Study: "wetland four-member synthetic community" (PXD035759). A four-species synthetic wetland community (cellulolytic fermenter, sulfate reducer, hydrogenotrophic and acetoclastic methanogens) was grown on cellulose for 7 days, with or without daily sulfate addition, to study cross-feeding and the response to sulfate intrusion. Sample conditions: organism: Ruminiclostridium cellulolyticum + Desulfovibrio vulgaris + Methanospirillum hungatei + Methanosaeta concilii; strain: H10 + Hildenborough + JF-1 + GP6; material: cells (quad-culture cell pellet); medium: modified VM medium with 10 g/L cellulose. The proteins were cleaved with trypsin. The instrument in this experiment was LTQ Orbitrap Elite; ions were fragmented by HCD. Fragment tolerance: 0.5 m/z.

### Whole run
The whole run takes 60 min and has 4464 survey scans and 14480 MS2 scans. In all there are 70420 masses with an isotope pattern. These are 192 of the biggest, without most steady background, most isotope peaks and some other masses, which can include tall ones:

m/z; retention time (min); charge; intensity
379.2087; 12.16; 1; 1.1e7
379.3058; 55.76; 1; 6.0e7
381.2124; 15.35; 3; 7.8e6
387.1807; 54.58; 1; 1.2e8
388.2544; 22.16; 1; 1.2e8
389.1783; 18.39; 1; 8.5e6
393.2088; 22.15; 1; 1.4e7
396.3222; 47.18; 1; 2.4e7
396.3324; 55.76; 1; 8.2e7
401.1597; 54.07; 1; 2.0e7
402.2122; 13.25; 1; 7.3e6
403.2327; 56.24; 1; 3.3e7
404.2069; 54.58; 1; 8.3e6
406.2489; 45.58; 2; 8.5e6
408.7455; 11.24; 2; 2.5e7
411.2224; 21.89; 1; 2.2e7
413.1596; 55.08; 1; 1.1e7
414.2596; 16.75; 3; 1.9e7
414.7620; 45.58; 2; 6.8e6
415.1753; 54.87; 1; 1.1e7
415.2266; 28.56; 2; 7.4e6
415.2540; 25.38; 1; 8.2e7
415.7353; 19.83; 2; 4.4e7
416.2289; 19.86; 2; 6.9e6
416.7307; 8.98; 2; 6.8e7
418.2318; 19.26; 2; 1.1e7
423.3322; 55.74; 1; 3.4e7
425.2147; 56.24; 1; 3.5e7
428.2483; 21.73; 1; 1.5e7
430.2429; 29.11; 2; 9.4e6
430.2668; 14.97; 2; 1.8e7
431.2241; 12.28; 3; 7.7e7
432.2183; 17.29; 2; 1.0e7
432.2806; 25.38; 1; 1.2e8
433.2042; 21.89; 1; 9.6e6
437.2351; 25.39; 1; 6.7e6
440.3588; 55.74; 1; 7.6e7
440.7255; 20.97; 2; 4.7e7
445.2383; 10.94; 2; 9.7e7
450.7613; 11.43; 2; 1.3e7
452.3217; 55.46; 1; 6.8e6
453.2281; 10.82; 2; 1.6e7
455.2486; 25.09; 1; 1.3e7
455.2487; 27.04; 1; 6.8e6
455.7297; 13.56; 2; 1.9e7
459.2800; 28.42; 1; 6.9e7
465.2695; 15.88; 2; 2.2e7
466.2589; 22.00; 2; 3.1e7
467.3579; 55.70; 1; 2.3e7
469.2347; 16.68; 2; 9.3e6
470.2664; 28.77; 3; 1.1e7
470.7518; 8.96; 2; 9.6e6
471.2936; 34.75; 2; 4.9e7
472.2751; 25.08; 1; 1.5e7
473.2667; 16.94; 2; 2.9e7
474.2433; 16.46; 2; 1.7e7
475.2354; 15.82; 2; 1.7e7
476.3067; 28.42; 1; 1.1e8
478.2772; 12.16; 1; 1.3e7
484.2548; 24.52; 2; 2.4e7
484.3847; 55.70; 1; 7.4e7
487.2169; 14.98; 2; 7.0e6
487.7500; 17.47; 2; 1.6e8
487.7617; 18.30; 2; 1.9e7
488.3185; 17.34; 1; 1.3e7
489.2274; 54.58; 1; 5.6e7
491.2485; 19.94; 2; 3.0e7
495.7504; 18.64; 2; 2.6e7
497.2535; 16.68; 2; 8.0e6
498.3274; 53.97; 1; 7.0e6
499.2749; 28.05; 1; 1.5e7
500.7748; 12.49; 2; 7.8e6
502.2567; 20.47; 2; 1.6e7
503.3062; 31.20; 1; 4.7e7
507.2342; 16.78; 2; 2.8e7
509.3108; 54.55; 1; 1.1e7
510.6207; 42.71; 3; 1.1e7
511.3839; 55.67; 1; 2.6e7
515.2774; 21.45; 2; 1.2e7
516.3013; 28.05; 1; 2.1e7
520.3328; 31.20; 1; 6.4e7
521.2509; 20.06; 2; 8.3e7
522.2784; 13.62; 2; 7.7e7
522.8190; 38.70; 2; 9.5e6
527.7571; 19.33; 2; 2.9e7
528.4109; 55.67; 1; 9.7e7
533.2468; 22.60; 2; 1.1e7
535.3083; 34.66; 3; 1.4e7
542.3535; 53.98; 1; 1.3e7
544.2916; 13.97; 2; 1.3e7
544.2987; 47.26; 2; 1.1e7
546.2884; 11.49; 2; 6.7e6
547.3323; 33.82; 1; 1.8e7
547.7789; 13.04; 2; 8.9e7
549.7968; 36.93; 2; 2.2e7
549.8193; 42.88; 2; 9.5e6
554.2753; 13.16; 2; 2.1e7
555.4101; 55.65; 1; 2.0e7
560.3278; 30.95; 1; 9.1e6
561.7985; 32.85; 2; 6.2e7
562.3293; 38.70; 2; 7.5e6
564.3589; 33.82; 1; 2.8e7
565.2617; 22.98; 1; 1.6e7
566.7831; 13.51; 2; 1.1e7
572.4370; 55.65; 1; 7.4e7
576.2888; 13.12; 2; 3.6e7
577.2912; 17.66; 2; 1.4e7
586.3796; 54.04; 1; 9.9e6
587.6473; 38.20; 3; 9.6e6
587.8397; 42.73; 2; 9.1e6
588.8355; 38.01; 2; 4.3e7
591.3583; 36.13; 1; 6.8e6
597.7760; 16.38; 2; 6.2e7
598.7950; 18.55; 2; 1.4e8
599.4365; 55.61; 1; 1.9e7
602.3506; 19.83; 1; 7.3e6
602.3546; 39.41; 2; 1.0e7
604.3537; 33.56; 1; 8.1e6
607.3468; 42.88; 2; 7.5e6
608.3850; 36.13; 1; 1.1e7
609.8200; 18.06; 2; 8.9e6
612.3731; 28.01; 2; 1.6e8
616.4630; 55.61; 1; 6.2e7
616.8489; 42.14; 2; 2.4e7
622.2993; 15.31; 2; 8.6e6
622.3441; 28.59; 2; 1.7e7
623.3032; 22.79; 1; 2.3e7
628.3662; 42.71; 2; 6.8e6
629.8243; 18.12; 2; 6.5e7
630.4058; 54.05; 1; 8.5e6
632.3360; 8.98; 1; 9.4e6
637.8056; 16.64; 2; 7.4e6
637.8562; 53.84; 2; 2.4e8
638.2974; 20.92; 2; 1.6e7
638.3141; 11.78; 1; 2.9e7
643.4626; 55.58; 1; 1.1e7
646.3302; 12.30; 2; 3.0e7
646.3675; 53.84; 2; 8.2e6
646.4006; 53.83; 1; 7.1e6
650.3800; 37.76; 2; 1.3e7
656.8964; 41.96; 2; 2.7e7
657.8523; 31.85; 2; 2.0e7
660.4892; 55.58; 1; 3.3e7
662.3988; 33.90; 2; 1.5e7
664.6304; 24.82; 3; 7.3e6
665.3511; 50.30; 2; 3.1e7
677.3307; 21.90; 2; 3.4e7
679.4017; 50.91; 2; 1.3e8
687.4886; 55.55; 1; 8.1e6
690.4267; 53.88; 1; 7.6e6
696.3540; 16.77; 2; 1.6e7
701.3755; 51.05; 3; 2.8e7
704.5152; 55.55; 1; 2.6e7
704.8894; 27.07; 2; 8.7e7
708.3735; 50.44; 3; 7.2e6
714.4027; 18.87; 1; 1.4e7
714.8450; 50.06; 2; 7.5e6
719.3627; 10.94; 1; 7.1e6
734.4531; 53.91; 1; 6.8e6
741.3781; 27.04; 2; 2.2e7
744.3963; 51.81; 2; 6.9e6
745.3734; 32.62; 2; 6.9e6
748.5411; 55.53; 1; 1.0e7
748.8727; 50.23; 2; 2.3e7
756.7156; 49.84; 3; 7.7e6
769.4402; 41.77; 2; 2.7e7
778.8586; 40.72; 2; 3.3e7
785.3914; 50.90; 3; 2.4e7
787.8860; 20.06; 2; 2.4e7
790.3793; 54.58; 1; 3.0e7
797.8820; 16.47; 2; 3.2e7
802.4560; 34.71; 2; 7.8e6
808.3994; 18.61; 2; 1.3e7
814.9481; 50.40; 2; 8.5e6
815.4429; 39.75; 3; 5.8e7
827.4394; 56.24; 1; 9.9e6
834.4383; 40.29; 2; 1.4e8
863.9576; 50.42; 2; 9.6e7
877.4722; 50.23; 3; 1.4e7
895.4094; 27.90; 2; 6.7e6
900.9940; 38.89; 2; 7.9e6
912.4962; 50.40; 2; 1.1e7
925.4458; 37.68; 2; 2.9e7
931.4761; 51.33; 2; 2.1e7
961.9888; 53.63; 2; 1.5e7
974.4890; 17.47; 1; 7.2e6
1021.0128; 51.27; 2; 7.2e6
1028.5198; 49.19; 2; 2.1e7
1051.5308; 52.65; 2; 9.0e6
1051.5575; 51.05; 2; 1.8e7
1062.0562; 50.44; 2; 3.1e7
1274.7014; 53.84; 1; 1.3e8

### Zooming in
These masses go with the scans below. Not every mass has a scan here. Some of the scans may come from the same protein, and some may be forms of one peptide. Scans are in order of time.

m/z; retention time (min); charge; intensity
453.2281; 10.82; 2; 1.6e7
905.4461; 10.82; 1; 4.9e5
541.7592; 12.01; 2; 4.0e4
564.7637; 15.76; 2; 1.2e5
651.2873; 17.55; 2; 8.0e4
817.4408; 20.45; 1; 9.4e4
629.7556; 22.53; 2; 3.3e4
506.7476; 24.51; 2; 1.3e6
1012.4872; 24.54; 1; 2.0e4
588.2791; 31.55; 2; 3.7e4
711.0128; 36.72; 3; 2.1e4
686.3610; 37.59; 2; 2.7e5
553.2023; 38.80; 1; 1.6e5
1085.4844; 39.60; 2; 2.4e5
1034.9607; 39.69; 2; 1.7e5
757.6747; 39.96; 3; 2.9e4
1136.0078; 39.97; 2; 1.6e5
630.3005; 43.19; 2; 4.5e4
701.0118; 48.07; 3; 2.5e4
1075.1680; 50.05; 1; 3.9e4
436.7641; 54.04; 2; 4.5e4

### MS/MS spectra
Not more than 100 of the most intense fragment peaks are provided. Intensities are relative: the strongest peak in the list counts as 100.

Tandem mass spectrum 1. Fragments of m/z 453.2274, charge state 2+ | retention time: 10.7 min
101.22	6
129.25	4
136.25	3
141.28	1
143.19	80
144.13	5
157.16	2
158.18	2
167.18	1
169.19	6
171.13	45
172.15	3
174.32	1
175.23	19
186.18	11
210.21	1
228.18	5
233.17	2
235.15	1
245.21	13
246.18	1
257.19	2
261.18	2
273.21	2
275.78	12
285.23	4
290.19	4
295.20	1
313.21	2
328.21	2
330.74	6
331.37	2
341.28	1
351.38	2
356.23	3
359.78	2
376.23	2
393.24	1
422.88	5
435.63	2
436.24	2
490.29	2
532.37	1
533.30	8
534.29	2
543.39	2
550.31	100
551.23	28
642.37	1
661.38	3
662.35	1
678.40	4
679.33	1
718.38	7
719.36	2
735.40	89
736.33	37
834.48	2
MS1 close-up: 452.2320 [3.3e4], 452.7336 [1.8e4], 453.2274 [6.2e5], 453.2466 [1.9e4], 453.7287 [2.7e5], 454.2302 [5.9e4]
Peak assignments: 136.25 imm(Y), 143.19 a2, 171.13 b2, 175.23 y1, 228.18 b3, 275.78 y4++, 290.19 y2, 330.74 y5-H2O++, 356.23 b4, 533.30 y4-NH3, 534.29 y4-NH3 iso1, 550.31 y4, 551.23 y4 iso1, 661.38 y5-NH3, 662.35 y5-NH3 iso1, 678.40 y5, 679.33 y5 iso1, 718.38 y6-NH3, 719.36 y6-NH3 iso1, 735.40 y6, 736.33 y6 iso1
Call: AVGQPYDR [very strong]

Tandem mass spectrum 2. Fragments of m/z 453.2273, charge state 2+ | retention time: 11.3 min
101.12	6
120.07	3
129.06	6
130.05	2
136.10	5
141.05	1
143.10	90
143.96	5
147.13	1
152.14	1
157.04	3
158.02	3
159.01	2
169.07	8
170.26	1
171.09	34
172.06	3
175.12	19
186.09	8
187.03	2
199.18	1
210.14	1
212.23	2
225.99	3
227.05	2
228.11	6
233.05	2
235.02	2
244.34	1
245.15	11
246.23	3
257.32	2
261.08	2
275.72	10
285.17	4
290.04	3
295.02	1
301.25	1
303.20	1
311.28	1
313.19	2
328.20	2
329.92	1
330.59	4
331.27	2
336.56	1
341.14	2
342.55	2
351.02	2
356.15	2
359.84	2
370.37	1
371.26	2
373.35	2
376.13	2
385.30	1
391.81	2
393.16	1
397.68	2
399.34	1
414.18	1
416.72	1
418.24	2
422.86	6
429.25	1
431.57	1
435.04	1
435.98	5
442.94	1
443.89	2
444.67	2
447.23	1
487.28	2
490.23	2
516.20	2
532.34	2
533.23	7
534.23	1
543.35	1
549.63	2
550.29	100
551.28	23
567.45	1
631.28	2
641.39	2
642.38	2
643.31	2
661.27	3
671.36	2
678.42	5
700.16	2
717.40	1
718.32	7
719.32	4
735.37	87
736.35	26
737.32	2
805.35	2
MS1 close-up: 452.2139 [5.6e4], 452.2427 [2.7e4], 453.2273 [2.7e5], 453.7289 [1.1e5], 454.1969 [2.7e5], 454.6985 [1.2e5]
Same precursor as scan 1. Shared peaks include scan 1's b3, b4, y1, y2, y4, y4++, y5 and y6.
Peak assignments: 136.10 imm(Y), 143.10 a2, 171.09 b2, 175.12 y1, 228.11 b3, 275.72 y4++, 290.04 y2, 356.15 b4, 533.23 y4-NH3, 534.23 y4-NH3 iso1, 550.29 y4, 551.28 y4 iso1, 661.27 y5-NH3, 678.42 y5, 718.32 y6-NH3, 719.32 y6-NH3 iso1, 735.37 y6, 736.35 y6 iso1
Call: AVGQPYDR [very strong]

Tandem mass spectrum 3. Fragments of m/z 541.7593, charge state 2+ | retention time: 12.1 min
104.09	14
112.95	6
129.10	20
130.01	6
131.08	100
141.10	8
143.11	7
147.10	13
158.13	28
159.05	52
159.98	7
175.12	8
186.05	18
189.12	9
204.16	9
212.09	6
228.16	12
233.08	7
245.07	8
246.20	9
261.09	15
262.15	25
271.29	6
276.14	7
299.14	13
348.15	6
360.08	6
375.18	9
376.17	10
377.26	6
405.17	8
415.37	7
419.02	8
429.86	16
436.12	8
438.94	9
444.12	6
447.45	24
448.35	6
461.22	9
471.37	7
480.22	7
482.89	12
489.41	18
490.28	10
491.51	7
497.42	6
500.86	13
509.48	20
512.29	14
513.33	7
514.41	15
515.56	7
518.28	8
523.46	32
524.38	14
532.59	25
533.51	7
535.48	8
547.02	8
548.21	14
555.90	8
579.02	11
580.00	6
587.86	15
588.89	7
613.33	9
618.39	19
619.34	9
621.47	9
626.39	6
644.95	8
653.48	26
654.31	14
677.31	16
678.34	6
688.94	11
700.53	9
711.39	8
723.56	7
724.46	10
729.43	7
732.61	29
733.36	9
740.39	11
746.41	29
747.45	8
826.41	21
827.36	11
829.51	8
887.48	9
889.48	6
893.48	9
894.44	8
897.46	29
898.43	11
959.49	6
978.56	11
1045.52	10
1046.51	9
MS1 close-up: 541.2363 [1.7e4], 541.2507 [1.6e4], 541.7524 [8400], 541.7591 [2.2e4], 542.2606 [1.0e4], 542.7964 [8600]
Peak assignments: 129.10 y1-H2O, 147.10 y1, 158.13 a2, 186.05 b2, 204.16 y2, 360.08 y4, 461.22 y5, 518.28 b5-NH3, 548.21 y6, 711.39 y7, 826.41 y8, 827.36 y8 iso1, 897.46 y9, 898.43 y9 iso1
Call: NAADYSTGVGK [strong]

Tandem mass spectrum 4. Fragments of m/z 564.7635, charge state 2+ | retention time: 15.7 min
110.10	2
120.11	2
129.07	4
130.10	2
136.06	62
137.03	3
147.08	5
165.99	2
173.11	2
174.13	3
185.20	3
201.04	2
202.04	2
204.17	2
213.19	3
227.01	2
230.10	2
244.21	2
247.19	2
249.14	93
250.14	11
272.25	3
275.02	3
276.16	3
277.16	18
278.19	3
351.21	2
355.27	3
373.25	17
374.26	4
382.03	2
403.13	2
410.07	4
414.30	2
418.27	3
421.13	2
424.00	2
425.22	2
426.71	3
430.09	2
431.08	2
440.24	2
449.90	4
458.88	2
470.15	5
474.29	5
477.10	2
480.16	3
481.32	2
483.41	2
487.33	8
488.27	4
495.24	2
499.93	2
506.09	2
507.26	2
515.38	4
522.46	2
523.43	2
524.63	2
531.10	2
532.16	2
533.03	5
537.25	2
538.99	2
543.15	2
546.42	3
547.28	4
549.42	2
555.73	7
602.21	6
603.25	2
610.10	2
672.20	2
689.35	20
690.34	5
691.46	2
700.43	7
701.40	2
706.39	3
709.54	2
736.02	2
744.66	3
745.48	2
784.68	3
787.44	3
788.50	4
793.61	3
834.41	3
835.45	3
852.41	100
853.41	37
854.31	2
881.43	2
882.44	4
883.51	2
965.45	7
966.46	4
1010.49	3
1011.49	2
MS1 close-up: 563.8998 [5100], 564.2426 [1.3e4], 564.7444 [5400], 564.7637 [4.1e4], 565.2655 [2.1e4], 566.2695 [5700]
Peak assignments: 147.08 y1, 249.14 a2, 276.16 y2, 277.16 b2, 355.27 y3-H2O, 373.25 y3, 374.26 y3 iso1, 440.24 b3, 487.33 y4, 602.21 y5, 603.25 y5 iso1, 689.35 y6, 690.34 y6 iso1, 834.41 y7-H2O, 852.41 y7
Call: YIYSN[Deamidated]NPEK [strong] or YIYSNN[Deamidated]PEK [very weak]
The peaks do not settle the modification site.

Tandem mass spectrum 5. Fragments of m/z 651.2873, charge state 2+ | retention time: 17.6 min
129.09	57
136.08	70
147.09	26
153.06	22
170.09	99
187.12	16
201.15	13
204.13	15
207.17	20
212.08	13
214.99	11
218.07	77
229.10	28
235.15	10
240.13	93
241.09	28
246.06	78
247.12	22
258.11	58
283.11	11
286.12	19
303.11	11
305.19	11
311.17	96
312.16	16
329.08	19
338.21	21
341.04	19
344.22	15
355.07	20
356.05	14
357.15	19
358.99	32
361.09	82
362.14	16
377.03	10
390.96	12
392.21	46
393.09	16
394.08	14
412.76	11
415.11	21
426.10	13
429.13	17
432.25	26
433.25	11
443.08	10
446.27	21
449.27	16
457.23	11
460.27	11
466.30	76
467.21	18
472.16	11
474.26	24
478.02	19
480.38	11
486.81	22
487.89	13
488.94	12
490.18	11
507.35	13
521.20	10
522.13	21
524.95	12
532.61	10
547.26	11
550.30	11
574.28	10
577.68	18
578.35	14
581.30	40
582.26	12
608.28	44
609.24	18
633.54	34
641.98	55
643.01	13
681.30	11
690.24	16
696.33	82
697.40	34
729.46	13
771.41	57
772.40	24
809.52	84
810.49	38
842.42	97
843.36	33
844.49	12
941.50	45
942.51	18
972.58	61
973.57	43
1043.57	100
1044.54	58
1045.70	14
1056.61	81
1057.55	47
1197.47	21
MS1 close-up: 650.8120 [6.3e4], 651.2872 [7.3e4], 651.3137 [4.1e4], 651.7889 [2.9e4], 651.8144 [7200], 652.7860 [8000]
Peak assignments: 129.09 y1-H2O, 136.08 imm(Y), 147.09 y1, 187.12 y2-NH3, 204.13 y2, 218.07 a2, 229.10 b2-NH3, 246.06 b2, 305.19 y3, 361.09 b3, 362.14 b3 iso1, 392.21 y4, 393.09 y4 iso1, 432.25 a4, 443.08 b4-NH3, 460.27 b4, 507.35 y5, 608.28 y6, 609.24 y6 iso1, 641.98 p-H2O++, 771.41 y7, 772.40 y7 iso1, 842.42 y8, 843.36 y8 iso1, 941.50 y9, 942.51 y9 iso1, 1056.61 y10, 1057.55 y10 iso1
Call: NMDVAYTDSTGK [very strong]

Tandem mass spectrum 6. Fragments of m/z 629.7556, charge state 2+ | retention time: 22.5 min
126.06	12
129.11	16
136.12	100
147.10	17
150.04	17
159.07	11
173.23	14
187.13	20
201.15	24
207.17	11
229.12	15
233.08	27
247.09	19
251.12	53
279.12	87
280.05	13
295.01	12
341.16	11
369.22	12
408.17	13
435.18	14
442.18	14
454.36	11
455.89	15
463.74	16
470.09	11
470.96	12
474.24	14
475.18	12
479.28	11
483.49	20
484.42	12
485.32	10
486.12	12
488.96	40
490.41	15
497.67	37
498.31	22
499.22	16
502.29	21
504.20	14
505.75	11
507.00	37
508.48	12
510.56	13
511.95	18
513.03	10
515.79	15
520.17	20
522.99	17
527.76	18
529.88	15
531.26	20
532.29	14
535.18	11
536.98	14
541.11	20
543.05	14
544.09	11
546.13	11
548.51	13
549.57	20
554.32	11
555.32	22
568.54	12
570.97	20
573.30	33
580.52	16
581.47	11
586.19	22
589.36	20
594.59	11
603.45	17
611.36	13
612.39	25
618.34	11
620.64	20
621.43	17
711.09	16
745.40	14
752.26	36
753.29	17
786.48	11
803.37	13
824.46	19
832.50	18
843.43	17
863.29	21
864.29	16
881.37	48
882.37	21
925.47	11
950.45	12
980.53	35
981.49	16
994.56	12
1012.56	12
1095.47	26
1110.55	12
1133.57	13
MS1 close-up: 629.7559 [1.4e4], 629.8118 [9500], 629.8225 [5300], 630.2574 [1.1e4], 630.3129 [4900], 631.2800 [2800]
Peak assignments: 150.04 y1, 251.12 a2, 279.12 b2, 479.28 a4, 502.29 y4, 507.00 b4, 589.36 y5, 752.26 y6, 753.29 y6 iso1, 881.37 y7, 882.37 y7 iso1, 980.53 y8, 981.49 y8 iso1, 1095.47 y9
Call: YDVEYSHTNM [very strong]

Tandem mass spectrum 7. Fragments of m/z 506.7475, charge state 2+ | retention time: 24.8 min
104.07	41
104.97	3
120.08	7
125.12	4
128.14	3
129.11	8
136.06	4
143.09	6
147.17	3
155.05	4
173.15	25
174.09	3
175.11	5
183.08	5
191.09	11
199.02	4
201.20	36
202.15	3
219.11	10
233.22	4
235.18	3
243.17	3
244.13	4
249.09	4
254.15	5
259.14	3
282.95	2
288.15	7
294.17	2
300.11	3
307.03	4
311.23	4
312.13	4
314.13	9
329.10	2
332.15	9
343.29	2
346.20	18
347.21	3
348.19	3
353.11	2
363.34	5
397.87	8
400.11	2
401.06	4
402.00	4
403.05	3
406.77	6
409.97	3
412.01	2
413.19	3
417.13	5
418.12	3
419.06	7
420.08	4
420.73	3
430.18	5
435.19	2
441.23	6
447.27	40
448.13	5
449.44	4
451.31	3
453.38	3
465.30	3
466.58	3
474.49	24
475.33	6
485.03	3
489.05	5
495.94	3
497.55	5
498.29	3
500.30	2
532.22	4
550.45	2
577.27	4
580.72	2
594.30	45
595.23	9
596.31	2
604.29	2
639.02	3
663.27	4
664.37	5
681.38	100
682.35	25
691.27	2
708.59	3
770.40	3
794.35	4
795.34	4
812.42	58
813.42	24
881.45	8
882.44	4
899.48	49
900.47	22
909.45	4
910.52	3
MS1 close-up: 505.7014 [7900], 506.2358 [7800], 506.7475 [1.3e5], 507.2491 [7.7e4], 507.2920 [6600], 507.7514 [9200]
Peak assignments: 104.07 imm(M), 120.08 imm(F), 173.15 a2, 175.11 y1, 183.08 b2-H2O, 201.20 b2, 314.13 b3-H2O, 332.15 b3, 346.20 y3, 447.27 y4, 448.13 y4 iso1, 577.27 y5-NH3, 594.30 y5, 595.23 y5 iso1, 664.37 y6-NH3, 681.38 y6, 682.35 y6 iso1, 794.35 y7-H2O, 812.42 y7, 813.42 y7 iso1, 881.45 y8-H2O, 899.48 y8, 900.47 y8 iso1
Call: LSMSFTGNR [very strong]

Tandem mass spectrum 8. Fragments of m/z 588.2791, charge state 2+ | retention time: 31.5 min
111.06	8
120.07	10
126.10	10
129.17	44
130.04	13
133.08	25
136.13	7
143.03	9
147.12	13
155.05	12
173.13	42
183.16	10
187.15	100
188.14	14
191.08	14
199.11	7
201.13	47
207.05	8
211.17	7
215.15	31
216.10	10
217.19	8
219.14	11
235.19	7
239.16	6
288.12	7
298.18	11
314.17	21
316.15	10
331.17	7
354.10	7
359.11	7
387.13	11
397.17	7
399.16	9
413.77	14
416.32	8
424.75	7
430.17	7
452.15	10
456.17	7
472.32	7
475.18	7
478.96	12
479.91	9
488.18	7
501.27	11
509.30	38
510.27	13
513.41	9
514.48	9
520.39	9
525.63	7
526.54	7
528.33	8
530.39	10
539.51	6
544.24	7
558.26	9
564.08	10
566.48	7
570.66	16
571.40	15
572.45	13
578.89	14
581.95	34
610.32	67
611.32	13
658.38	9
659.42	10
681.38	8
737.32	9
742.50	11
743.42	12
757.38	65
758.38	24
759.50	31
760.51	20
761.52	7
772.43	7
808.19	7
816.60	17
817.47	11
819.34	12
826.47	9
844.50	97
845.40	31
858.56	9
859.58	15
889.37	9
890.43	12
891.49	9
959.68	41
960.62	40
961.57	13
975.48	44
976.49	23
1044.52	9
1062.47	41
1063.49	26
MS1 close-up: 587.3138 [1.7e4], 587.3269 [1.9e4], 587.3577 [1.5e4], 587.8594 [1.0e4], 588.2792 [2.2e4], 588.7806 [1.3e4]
Compared with scan 7, the neutral mass is about 163.06 Da heavier. Recurring here: that scan's b2. Moved by the same mass: scan 7's y3 to 509.30 (y4 here), y4 to 610.32 (y5 here), y5 to 757.38 (y6 here), y6 to 844.50 (y7 here), y7 to 975.48 (y8 here).
Peak assignments: 120.07 imm(F), 136.13 imm(Y), 173.13 a2, 183.16 b2-H2O, 201.13 b2, 314.17 b3-H2O, 452.15 y3, 488.18 y8++, 509.30 y4, 510.27 y4 iso1, 610.32 y5, 611.32 y5 iso1, 757.38 y6, 758.38 y6 iso1, 844.50 y7, 845.40 y7 iso1, 975.48 y8, 1044.52 y9-H2O, 1062.47 y9, 1063.49 y9 iso1
Call: LSMSFTGNRY [very strong]

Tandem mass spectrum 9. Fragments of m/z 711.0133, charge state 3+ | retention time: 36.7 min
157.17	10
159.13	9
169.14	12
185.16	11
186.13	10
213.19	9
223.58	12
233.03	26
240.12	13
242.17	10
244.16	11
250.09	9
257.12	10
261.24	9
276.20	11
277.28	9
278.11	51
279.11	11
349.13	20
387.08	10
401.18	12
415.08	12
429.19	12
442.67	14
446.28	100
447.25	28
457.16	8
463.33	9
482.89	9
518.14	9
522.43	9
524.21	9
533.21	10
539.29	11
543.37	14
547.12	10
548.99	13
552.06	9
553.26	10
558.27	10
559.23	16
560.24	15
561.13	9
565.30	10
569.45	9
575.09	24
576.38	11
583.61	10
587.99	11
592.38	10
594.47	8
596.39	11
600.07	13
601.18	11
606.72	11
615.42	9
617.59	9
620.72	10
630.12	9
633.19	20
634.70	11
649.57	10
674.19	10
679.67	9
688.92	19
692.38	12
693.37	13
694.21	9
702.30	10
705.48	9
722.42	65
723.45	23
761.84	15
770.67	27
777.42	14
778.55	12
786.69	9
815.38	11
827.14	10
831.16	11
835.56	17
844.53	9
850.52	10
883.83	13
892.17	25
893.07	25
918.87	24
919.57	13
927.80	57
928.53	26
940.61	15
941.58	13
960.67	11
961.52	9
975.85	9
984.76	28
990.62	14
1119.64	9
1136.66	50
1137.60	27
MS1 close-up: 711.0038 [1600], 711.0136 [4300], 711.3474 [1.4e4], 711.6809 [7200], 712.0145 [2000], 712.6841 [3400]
Peak assignments: 244.16 y2-H2O, 250.09 a2, 278.11 b2, 349.13 b3 or y3, 429.19 y4-NH3, 446.28 y4, 447.25 y4 iso1, 596.39 b10++, 722.42 y6, 723.45 y6 iso1, 770.67 y12++, 892.17 y14++ or b14++, 927.80 y15++, 940.61 y7, 984.76 y16++, 1136.66 y9, 1137.60 y9 iso1
Call: YNANEFQKPVW[Dioxidation]YLPSSR [strong]

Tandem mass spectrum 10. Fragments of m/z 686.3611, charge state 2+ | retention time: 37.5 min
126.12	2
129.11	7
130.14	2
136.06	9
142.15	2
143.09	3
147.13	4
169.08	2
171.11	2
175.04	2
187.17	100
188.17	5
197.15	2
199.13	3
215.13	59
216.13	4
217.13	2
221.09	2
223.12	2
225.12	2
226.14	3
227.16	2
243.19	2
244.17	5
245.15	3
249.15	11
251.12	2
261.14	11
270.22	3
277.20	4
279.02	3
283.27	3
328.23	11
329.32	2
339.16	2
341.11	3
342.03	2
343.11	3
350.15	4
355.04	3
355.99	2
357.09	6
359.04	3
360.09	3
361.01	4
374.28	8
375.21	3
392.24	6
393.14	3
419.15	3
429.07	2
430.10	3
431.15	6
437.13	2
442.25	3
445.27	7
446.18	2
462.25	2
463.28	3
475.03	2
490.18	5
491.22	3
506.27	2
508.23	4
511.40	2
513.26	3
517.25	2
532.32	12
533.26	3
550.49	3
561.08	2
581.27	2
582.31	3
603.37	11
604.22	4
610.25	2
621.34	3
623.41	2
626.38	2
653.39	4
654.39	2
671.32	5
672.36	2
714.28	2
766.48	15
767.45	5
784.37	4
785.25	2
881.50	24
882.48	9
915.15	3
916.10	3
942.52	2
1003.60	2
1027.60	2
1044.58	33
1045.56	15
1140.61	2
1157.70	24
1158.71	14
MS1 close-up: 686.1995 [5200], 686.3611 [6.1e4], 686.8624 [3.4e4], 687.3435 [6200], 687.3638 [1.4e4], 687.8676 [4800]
Peak assignments: 129.11 y1-H2O, 136.06 imm(Y), 147.13 y1, 187.17 a2, 215.13 b2, 244.17 y2-NH3, 261.14 y2, 328.23 b3, 374.28 y3, 375.21 y3 iso1, 445.27 y4, 446.18 y4 iso1, 463.28 a4, 532.32 y5, 533.26 y5 iso1, 603.37 y6, 604.22 y6 iso1, 766.48 y7, 767.45 y7 iso1, 881.50 y8, 882.48 y8 iso1, 1044.58 y9, 1045.56 y9 iso1, 1157.70 y10, 1158.71 y10 iso1
Call: TIIYDYASAINK [very strong]

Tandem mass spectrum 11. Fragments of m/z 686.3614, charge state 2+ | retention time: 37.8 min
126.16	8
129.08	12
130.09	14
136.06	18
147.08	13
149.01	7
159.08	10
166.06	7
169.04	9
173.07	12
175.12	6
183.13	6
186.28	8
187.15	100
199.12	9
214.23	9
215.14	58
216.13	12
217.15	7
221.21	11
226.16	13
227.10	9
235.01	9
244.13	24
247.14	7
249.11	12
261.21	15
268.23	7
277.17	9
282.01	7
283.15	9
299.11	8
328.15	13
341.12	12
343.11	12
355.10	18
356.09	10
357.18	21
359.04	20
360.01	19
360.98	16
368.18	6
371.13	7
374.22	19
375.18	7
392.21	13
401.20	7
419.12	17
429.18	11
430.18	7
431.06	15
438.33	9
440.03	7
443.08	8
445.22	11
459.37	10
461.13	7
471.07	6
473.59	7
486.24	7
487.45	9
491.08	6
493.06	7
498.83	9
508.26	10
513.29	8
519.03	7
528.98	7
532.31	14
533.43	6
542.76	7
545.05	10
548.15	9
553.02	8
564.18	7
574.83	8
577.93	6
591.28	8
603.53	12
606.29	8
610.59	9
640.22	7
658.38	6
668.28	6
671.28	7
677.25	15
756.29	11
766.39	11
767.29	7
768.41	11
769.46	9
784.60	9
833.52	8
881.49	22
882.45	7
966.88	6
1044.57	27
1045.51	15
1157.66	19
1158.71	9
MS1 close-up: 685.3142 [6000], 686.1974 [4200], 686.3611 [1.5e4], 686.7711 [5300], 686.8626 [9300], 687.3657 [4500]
Same precursor as scan 10 and at about the same time. The peaks in common include scan 10's y2, y3, y4, y5, y7, y8, y9 and y10.
Peak assignments: 129.08 y1-H2O, 130.09 y1-NH3, 136.06 imm(Y), 147.08 y1, 187.15 a2, 215.14 b2, 244.13 y2-NH3, 261.21 y2, 328.15 b3, 357.18 y3-NH3, 374.22 y3, 445.22 y4, 532.31 y5, 533.43 y5 iso1, 606.29 b5, 677.25 p-H2O++, 766.39 y7, 767.29 y7 iso1, 881.49 y8, 882.45 y8 iso1, 1044.57 y9, 1045.51 y9 iso1, 1157.66 y10, 1158.71 y10 iso1
Call: TIIYDYASAINK [very strong]

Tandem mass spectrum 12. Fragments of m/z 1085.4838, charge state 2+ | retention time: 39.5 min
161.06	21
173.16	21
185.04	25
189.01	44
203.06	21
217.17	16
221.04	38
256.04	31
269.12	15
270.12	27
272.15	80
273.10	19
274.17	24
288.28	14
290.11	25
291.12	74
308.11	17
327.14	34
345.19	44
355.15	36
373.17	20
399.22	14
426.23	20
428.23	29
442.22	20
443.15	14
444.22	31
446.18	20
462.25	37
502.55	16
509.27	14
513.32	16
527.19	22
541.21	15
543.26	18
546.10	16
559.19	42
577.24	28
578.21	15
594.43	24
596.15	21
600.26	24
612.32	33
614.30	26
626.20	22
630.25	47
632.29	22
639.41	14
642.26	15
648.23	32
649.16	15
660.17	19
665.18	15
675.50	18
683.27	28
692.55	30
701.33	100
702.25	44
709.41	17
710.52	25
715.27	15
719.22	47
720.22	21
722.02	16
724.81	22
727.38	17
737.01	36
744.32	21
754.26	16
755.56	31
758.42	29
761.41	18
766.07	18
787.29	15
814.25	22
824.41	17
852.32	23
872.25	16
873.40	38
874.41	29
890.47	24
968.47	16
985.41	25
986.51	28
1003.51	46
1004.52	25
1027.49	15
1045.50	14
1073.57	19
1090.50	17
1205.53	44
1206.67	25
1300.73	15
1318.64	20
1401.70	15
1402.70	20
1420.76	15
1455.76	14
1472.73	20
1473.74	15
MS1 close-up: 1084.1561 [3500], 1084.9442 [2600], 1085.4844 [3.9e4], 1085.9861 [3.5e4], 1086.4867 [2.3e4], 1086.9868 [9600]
Peak assignments: 221.04 y2, 290.11 y3-H2O, 308.11 y3, 444.22 b5-H2O, 462.25 b5, 559.19 b6-H2O, 577.24 b6, 630.25 b7-H2O, 648.23 b7, 649.16 b7 iso1, 701.33 b8-H2O, 702.25 b8-H2O iso1, 719.22 b8, 720.22 b8 iso1, 758.42 b9-H2O, 852.32 y9, 872.25 b10-H2O, 873.40 b10-NH3, 890.47 b10, 985.41 b11-H2O, 986.51 b11-NH3, 1003.51 b11, 1004.52 b11 iso1, 1090.50 b12, 1205.53 b13, 1206.67 b13 iso1, 1318.64 b14, 1401.70 b15-H2O, 1402.70 b15-NH3, 1472.73 b16-H2O, 1473.74 b16-H2O iso1
Call: TGTSDDAAGNLSDLTAGDTVSTT [very strong]

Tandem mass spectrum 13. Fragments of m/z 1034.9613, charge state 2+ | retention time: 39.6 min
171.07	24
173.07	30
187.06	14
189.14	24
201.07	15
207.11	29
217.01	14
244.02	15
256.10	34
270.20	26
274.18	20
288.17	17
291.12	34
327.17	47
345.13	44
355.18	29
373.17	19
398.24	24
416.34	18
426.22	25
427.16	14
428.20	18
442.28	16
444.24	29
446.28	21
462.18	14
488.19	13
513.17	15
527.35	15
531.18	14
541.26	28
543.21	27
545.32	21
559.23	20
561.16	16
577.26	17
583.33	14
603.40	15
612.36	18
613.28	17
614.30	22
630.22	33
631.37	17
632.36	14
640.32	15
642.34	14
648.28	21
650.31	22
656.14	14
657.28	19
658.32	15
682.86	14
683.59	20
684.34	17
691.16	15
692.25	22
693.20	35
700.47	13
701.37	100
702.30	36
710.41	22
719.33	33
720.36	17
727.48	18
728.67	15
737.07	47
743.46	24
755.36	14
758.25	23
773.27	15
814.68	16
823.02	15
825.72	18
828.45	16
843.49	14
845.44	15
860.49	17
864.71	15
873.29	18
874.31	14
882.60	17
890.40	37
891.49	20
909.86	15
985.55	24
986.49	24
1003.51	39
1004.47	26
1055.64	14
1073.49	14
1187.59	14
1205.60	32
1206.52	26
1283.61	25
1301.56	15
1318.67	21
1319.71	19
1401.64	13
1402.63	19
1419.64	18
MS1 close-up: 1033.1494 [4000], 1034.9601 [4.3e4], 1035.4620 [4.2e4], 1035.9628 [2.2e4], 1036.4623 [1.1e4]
Relative to scan 12, the neutral mass is about 101.05 Da lighter. Recurring here: that scan's b5, b6, b7, b8, b10, b11, b13 and b14. Shifted by that mass: scan 12's y3 to 207.11 (y2 here).
Peak assignments: 189.14 y2-H2O, 207.11 y2, 288.17 y3-H2O, 444.24 b5-H2O, 462.18 b5, 559.23 b6-H2O, 577.26 b6, 630.22 b7-H2O, 631.37 b7-H2O iso1, 648.28 b7, 650.31 y7, 701.37 b8-H2O, 702.30 b8-H2O iso1, 719.33 b8, 720.36 b8 iso1, 758.25 b9-H2O, 873.29 b10-NH3, 890.40 b10, 891.49 b10 iso1, 985.55 b11-H2O, 1003.51 b11, 1004.47 b11 iso1, 1073.49 b12-NH3, 1187.59 b13-H2O, 1205.60 b13, 1206.52 b13 iso1, 1301.56 b14-NH3, 1318.67 b14, 1319.71 b14 iso1, 1401.64 b15-H2O, 1402.63 b15-NH3, 1419.64 b15
Call: TGTSDDAAGNLSDLTAGDTVST [strong]

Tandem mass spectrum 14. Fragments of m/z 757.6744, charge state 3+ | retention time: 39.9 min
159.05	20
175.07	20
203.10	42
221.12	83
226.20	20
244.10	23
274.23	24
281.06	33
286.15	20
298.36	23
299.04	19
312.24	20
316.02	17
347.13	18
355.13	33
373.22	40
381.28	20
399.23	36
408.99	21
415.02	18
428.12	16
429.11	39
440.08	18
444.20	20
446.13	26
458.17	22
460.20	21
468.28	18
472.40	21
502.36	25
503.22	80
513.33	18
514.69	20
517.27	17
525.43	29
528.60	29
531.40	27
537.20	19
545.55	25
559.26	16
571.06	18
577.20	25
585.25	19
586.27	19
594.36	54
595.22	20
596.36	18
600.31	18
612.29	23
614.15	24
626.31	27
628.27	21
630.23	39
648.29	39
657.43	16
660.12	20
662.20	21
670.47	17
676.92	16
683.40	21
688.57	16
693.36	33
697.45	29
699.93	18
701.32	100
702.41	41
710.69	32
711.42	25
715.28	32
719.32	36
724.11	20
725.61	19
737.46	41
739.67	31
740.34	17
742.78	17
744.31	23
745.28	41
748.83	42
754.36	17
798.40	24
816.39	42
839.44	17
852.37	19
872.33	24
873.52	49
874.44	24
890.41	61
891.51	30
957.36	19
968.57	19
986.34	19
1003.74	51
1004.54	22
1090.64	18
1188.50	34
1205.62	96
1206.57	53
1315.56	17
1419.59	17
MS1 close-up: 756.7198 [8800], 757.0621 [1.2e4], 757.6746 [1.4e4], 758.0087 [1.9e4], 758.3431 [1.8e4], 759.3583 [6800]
Relative to scan 12, the neutral mass is about 101.05 Da heavier. Shared peaks include that scan's b6, b7, b8, b10, b12, b13 and y2. Shifted by that mass: that scan's b14 to 1419.59 (b15 here).
Peak assignments: 159.05 b2, 221.12 y2, 347.13 b4, 444.20 b5-H2O, 559.26 b6-H2O, 577.20 b6, 594.36 b13-H2O++, 630.23 b7-H2O, 648.29 b7, 660.12 b14++, 701.32 b8-H2O or b15-H2O++, 710.69 b15++, 719.32 b8, 852.37 y9, 873.52 b19-H2O++, 890.41 b10, 891.51 b10 iso1, 1090.64 b12, 1205.62 b13, 1206.57 b13 iso1, 1419.59 b15
Call: TGTSDDAAGNLSDLTAGDTVSTTT [very strong]

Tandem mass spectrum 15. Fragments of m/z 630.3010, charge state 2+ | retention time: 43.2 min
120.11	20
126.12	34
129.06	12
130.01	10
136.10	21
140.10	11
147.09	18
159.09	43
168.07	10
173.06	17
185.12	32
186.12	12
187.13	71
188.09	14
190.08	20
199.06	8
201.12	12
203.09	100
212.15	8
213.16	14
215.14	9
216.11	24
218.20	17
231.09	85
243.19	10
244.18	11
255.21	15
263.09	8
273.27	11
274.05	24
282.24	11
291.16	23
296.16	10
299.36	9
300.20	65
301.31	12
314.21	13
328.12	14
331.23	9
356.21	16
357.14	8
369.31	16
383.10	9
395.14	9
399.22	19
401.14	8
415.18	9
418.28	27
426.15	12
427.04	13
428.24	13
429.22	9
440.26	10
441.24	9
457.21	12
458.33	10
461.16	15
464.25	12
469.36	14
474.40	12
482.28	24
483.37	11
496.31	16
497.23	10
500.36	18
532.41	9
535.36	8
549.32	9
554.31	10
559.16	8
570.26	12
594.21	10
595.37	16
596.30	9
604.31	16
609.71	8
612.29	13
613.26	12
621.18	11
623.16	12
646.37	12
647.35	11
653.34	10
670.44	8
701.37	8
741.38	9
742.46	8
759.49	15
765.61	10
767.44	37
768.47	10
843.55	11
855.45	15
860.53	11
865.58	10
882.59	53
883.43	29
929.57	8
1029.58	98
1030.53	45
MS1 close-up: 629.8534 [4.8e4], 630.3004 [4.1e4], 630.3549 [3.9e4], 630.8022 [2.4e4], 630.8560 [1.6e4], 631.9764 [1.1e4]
Peak assignments: 120.11 imm(F), 136.10 imm(Y), 147.09 y1, 159.09 imm(W), 201.12 y2-NH3, 203.09 a2, 213.16 b2-H2O, 218.20 y2, 231.09 b2, 314.21 y3-NH3, 331.23 y3, 418.28 y4, 604.31 y5, 767.44 y6, 768.47 y6 iso1, 882.59 y7, 883.43 y7 iso1, 1029.58 y8, 1030.53 y8 iso1
Call: TEFDYWSIAK [very strong]

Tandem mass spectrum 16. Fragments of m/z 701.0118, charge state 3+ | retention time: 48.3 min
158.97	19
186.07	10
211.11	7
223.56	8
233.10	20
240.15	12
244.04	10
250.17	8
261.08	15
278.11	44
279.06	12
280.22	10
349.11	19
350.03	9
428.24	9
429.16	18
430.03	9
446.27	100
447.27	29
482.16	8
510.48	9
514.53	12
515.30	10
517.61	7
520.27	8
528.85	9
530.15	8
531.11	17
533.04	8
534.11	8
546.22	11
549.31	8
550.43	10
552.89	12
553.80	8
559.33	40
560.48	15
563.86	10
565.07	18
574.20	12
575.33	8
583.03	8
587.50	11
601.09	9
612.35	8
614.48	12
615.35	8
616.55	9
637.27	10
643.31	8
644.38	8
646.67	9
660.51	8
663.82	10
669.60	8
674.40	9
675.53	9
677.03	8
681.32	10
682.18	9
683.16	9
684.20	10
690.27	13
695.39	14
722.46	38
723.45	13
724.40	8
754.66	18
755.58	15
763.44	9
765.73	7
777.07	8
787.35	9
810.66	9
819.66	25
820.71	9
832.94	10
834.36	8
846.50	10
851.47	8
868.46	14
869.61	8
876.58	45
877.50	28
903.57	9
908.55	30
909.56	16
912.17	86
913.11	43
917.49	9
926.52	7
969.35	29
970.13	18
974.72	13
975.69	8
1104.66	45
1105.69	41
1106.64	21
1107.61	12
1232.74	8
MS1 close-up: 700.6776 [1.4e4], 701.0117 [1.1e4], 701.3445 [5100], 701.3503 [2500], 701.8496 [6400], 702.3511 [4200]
Peak assignments: 158.97 imm(W), 250.17 a2, 261.08 b2-NH3, 278.11 b2, 349.11 y3 or b3, 428.24 y4-H2O, 446.27 y4, 447.27 y4 iso1, 552.89 y9++, 559.33 y5, 560.48 y5 iso1, 574.20 b5-H2O, 722.46 y6, 723.45 y6 iso1, 868.46 b7, 869.61 b7 iso1, 876.58 y14++ or b14++, 908.55 y7, 909.56 y7 iso1, 912.17 y15++, 969.35 y16++, 1104.66 y9, 1232.74 y10
Call: YNANEFQ[Deamidated]KPVWYLPSSR as its M+1 isotope [weak] or YNAN[Deamidated]EFQKPVWYLPSSR as its M+1 isotope [very weak]

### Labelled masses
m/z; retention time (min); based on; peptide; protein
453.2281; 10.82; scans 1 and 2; AVGQPYDR; Uncharacterized protein (B8I7L6)
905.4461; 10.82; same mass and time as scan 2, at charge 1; AVGQPYDR; Uncharacterized protein (B8I7L6)
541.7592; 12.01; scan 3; NAADYSTGVGK; Uncharacterized protein (B8I7L6)
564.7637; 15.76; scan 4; YIYSN[Deamidated]NPEK (site uncertain); Uncharacterized protein (B8I7L6)
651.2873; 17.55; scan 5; NMDVAYTDSTGK; Uncharacterized protein (B8I7L6)
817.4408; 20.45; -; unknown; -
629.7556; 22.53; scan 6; YDVEYSHTNM; Uncharacterized protein (B8I7L6)
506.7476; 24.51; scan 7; LSMSFTGNR; Uncharacterized protein (B8I7L6)
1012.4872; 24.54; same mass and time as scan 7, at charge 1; LSMSFTGNR; Uncharacterized protein (B8I7L6)
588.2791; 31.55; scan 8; LSMSFTGNRY; Uncharacterized protein (B8I7L6)
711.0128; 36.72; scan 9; YNANEFQKPVW[Dioxidation]YLPSSR; Uncharacterized protein (B8I7L6)
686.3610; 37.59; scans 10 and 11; TIIYDYASAINK; Uncharacterized protein (B8I7L6)
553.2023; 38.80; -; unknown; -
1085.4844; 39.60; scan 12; TGTSDDAAGNLSDLTAGDTVSTT; Uncharacterized protein (B8I7L6)
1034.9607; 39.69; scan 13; TGTSDDAAGNLSDLTAGDTVST; Uncharacterized protein (B8I7L6)
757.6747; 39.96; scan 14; TGTSDDAAGNLSDLTAGDTVSTTT; Uncharacterized protein (B8I7L6)
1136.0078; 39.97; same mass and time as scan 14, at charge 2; TGTSDDAAGNLSDLTAGDTVSTTT; Uncharacterized protein (B8I7L6)
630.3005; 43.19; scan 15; TEFDYWSIAK; Uncharacterized protein (B8I7L6)
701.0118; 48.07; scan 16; YNANEFQ[Deamidated]KPVWYLPSSR as its M+1 isotope (uncertain); Uncharacterized protein (B8I7L6)
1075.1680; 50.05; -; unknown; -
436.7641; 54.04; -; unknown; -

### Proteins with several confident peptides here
- Scans 1, 2, 3, 4, 5, 6, 7, 8, 9, 10, 11, 12, 13, 14, 15 and 16: 13 peptides of Uncharacterized protein (Ccel_2789, B8I7L6). These scans cover residues 27-52, 77-86, 127-136, 156-166, 184-207, 216-227, 232-243 and 251-267 of its 370 residues.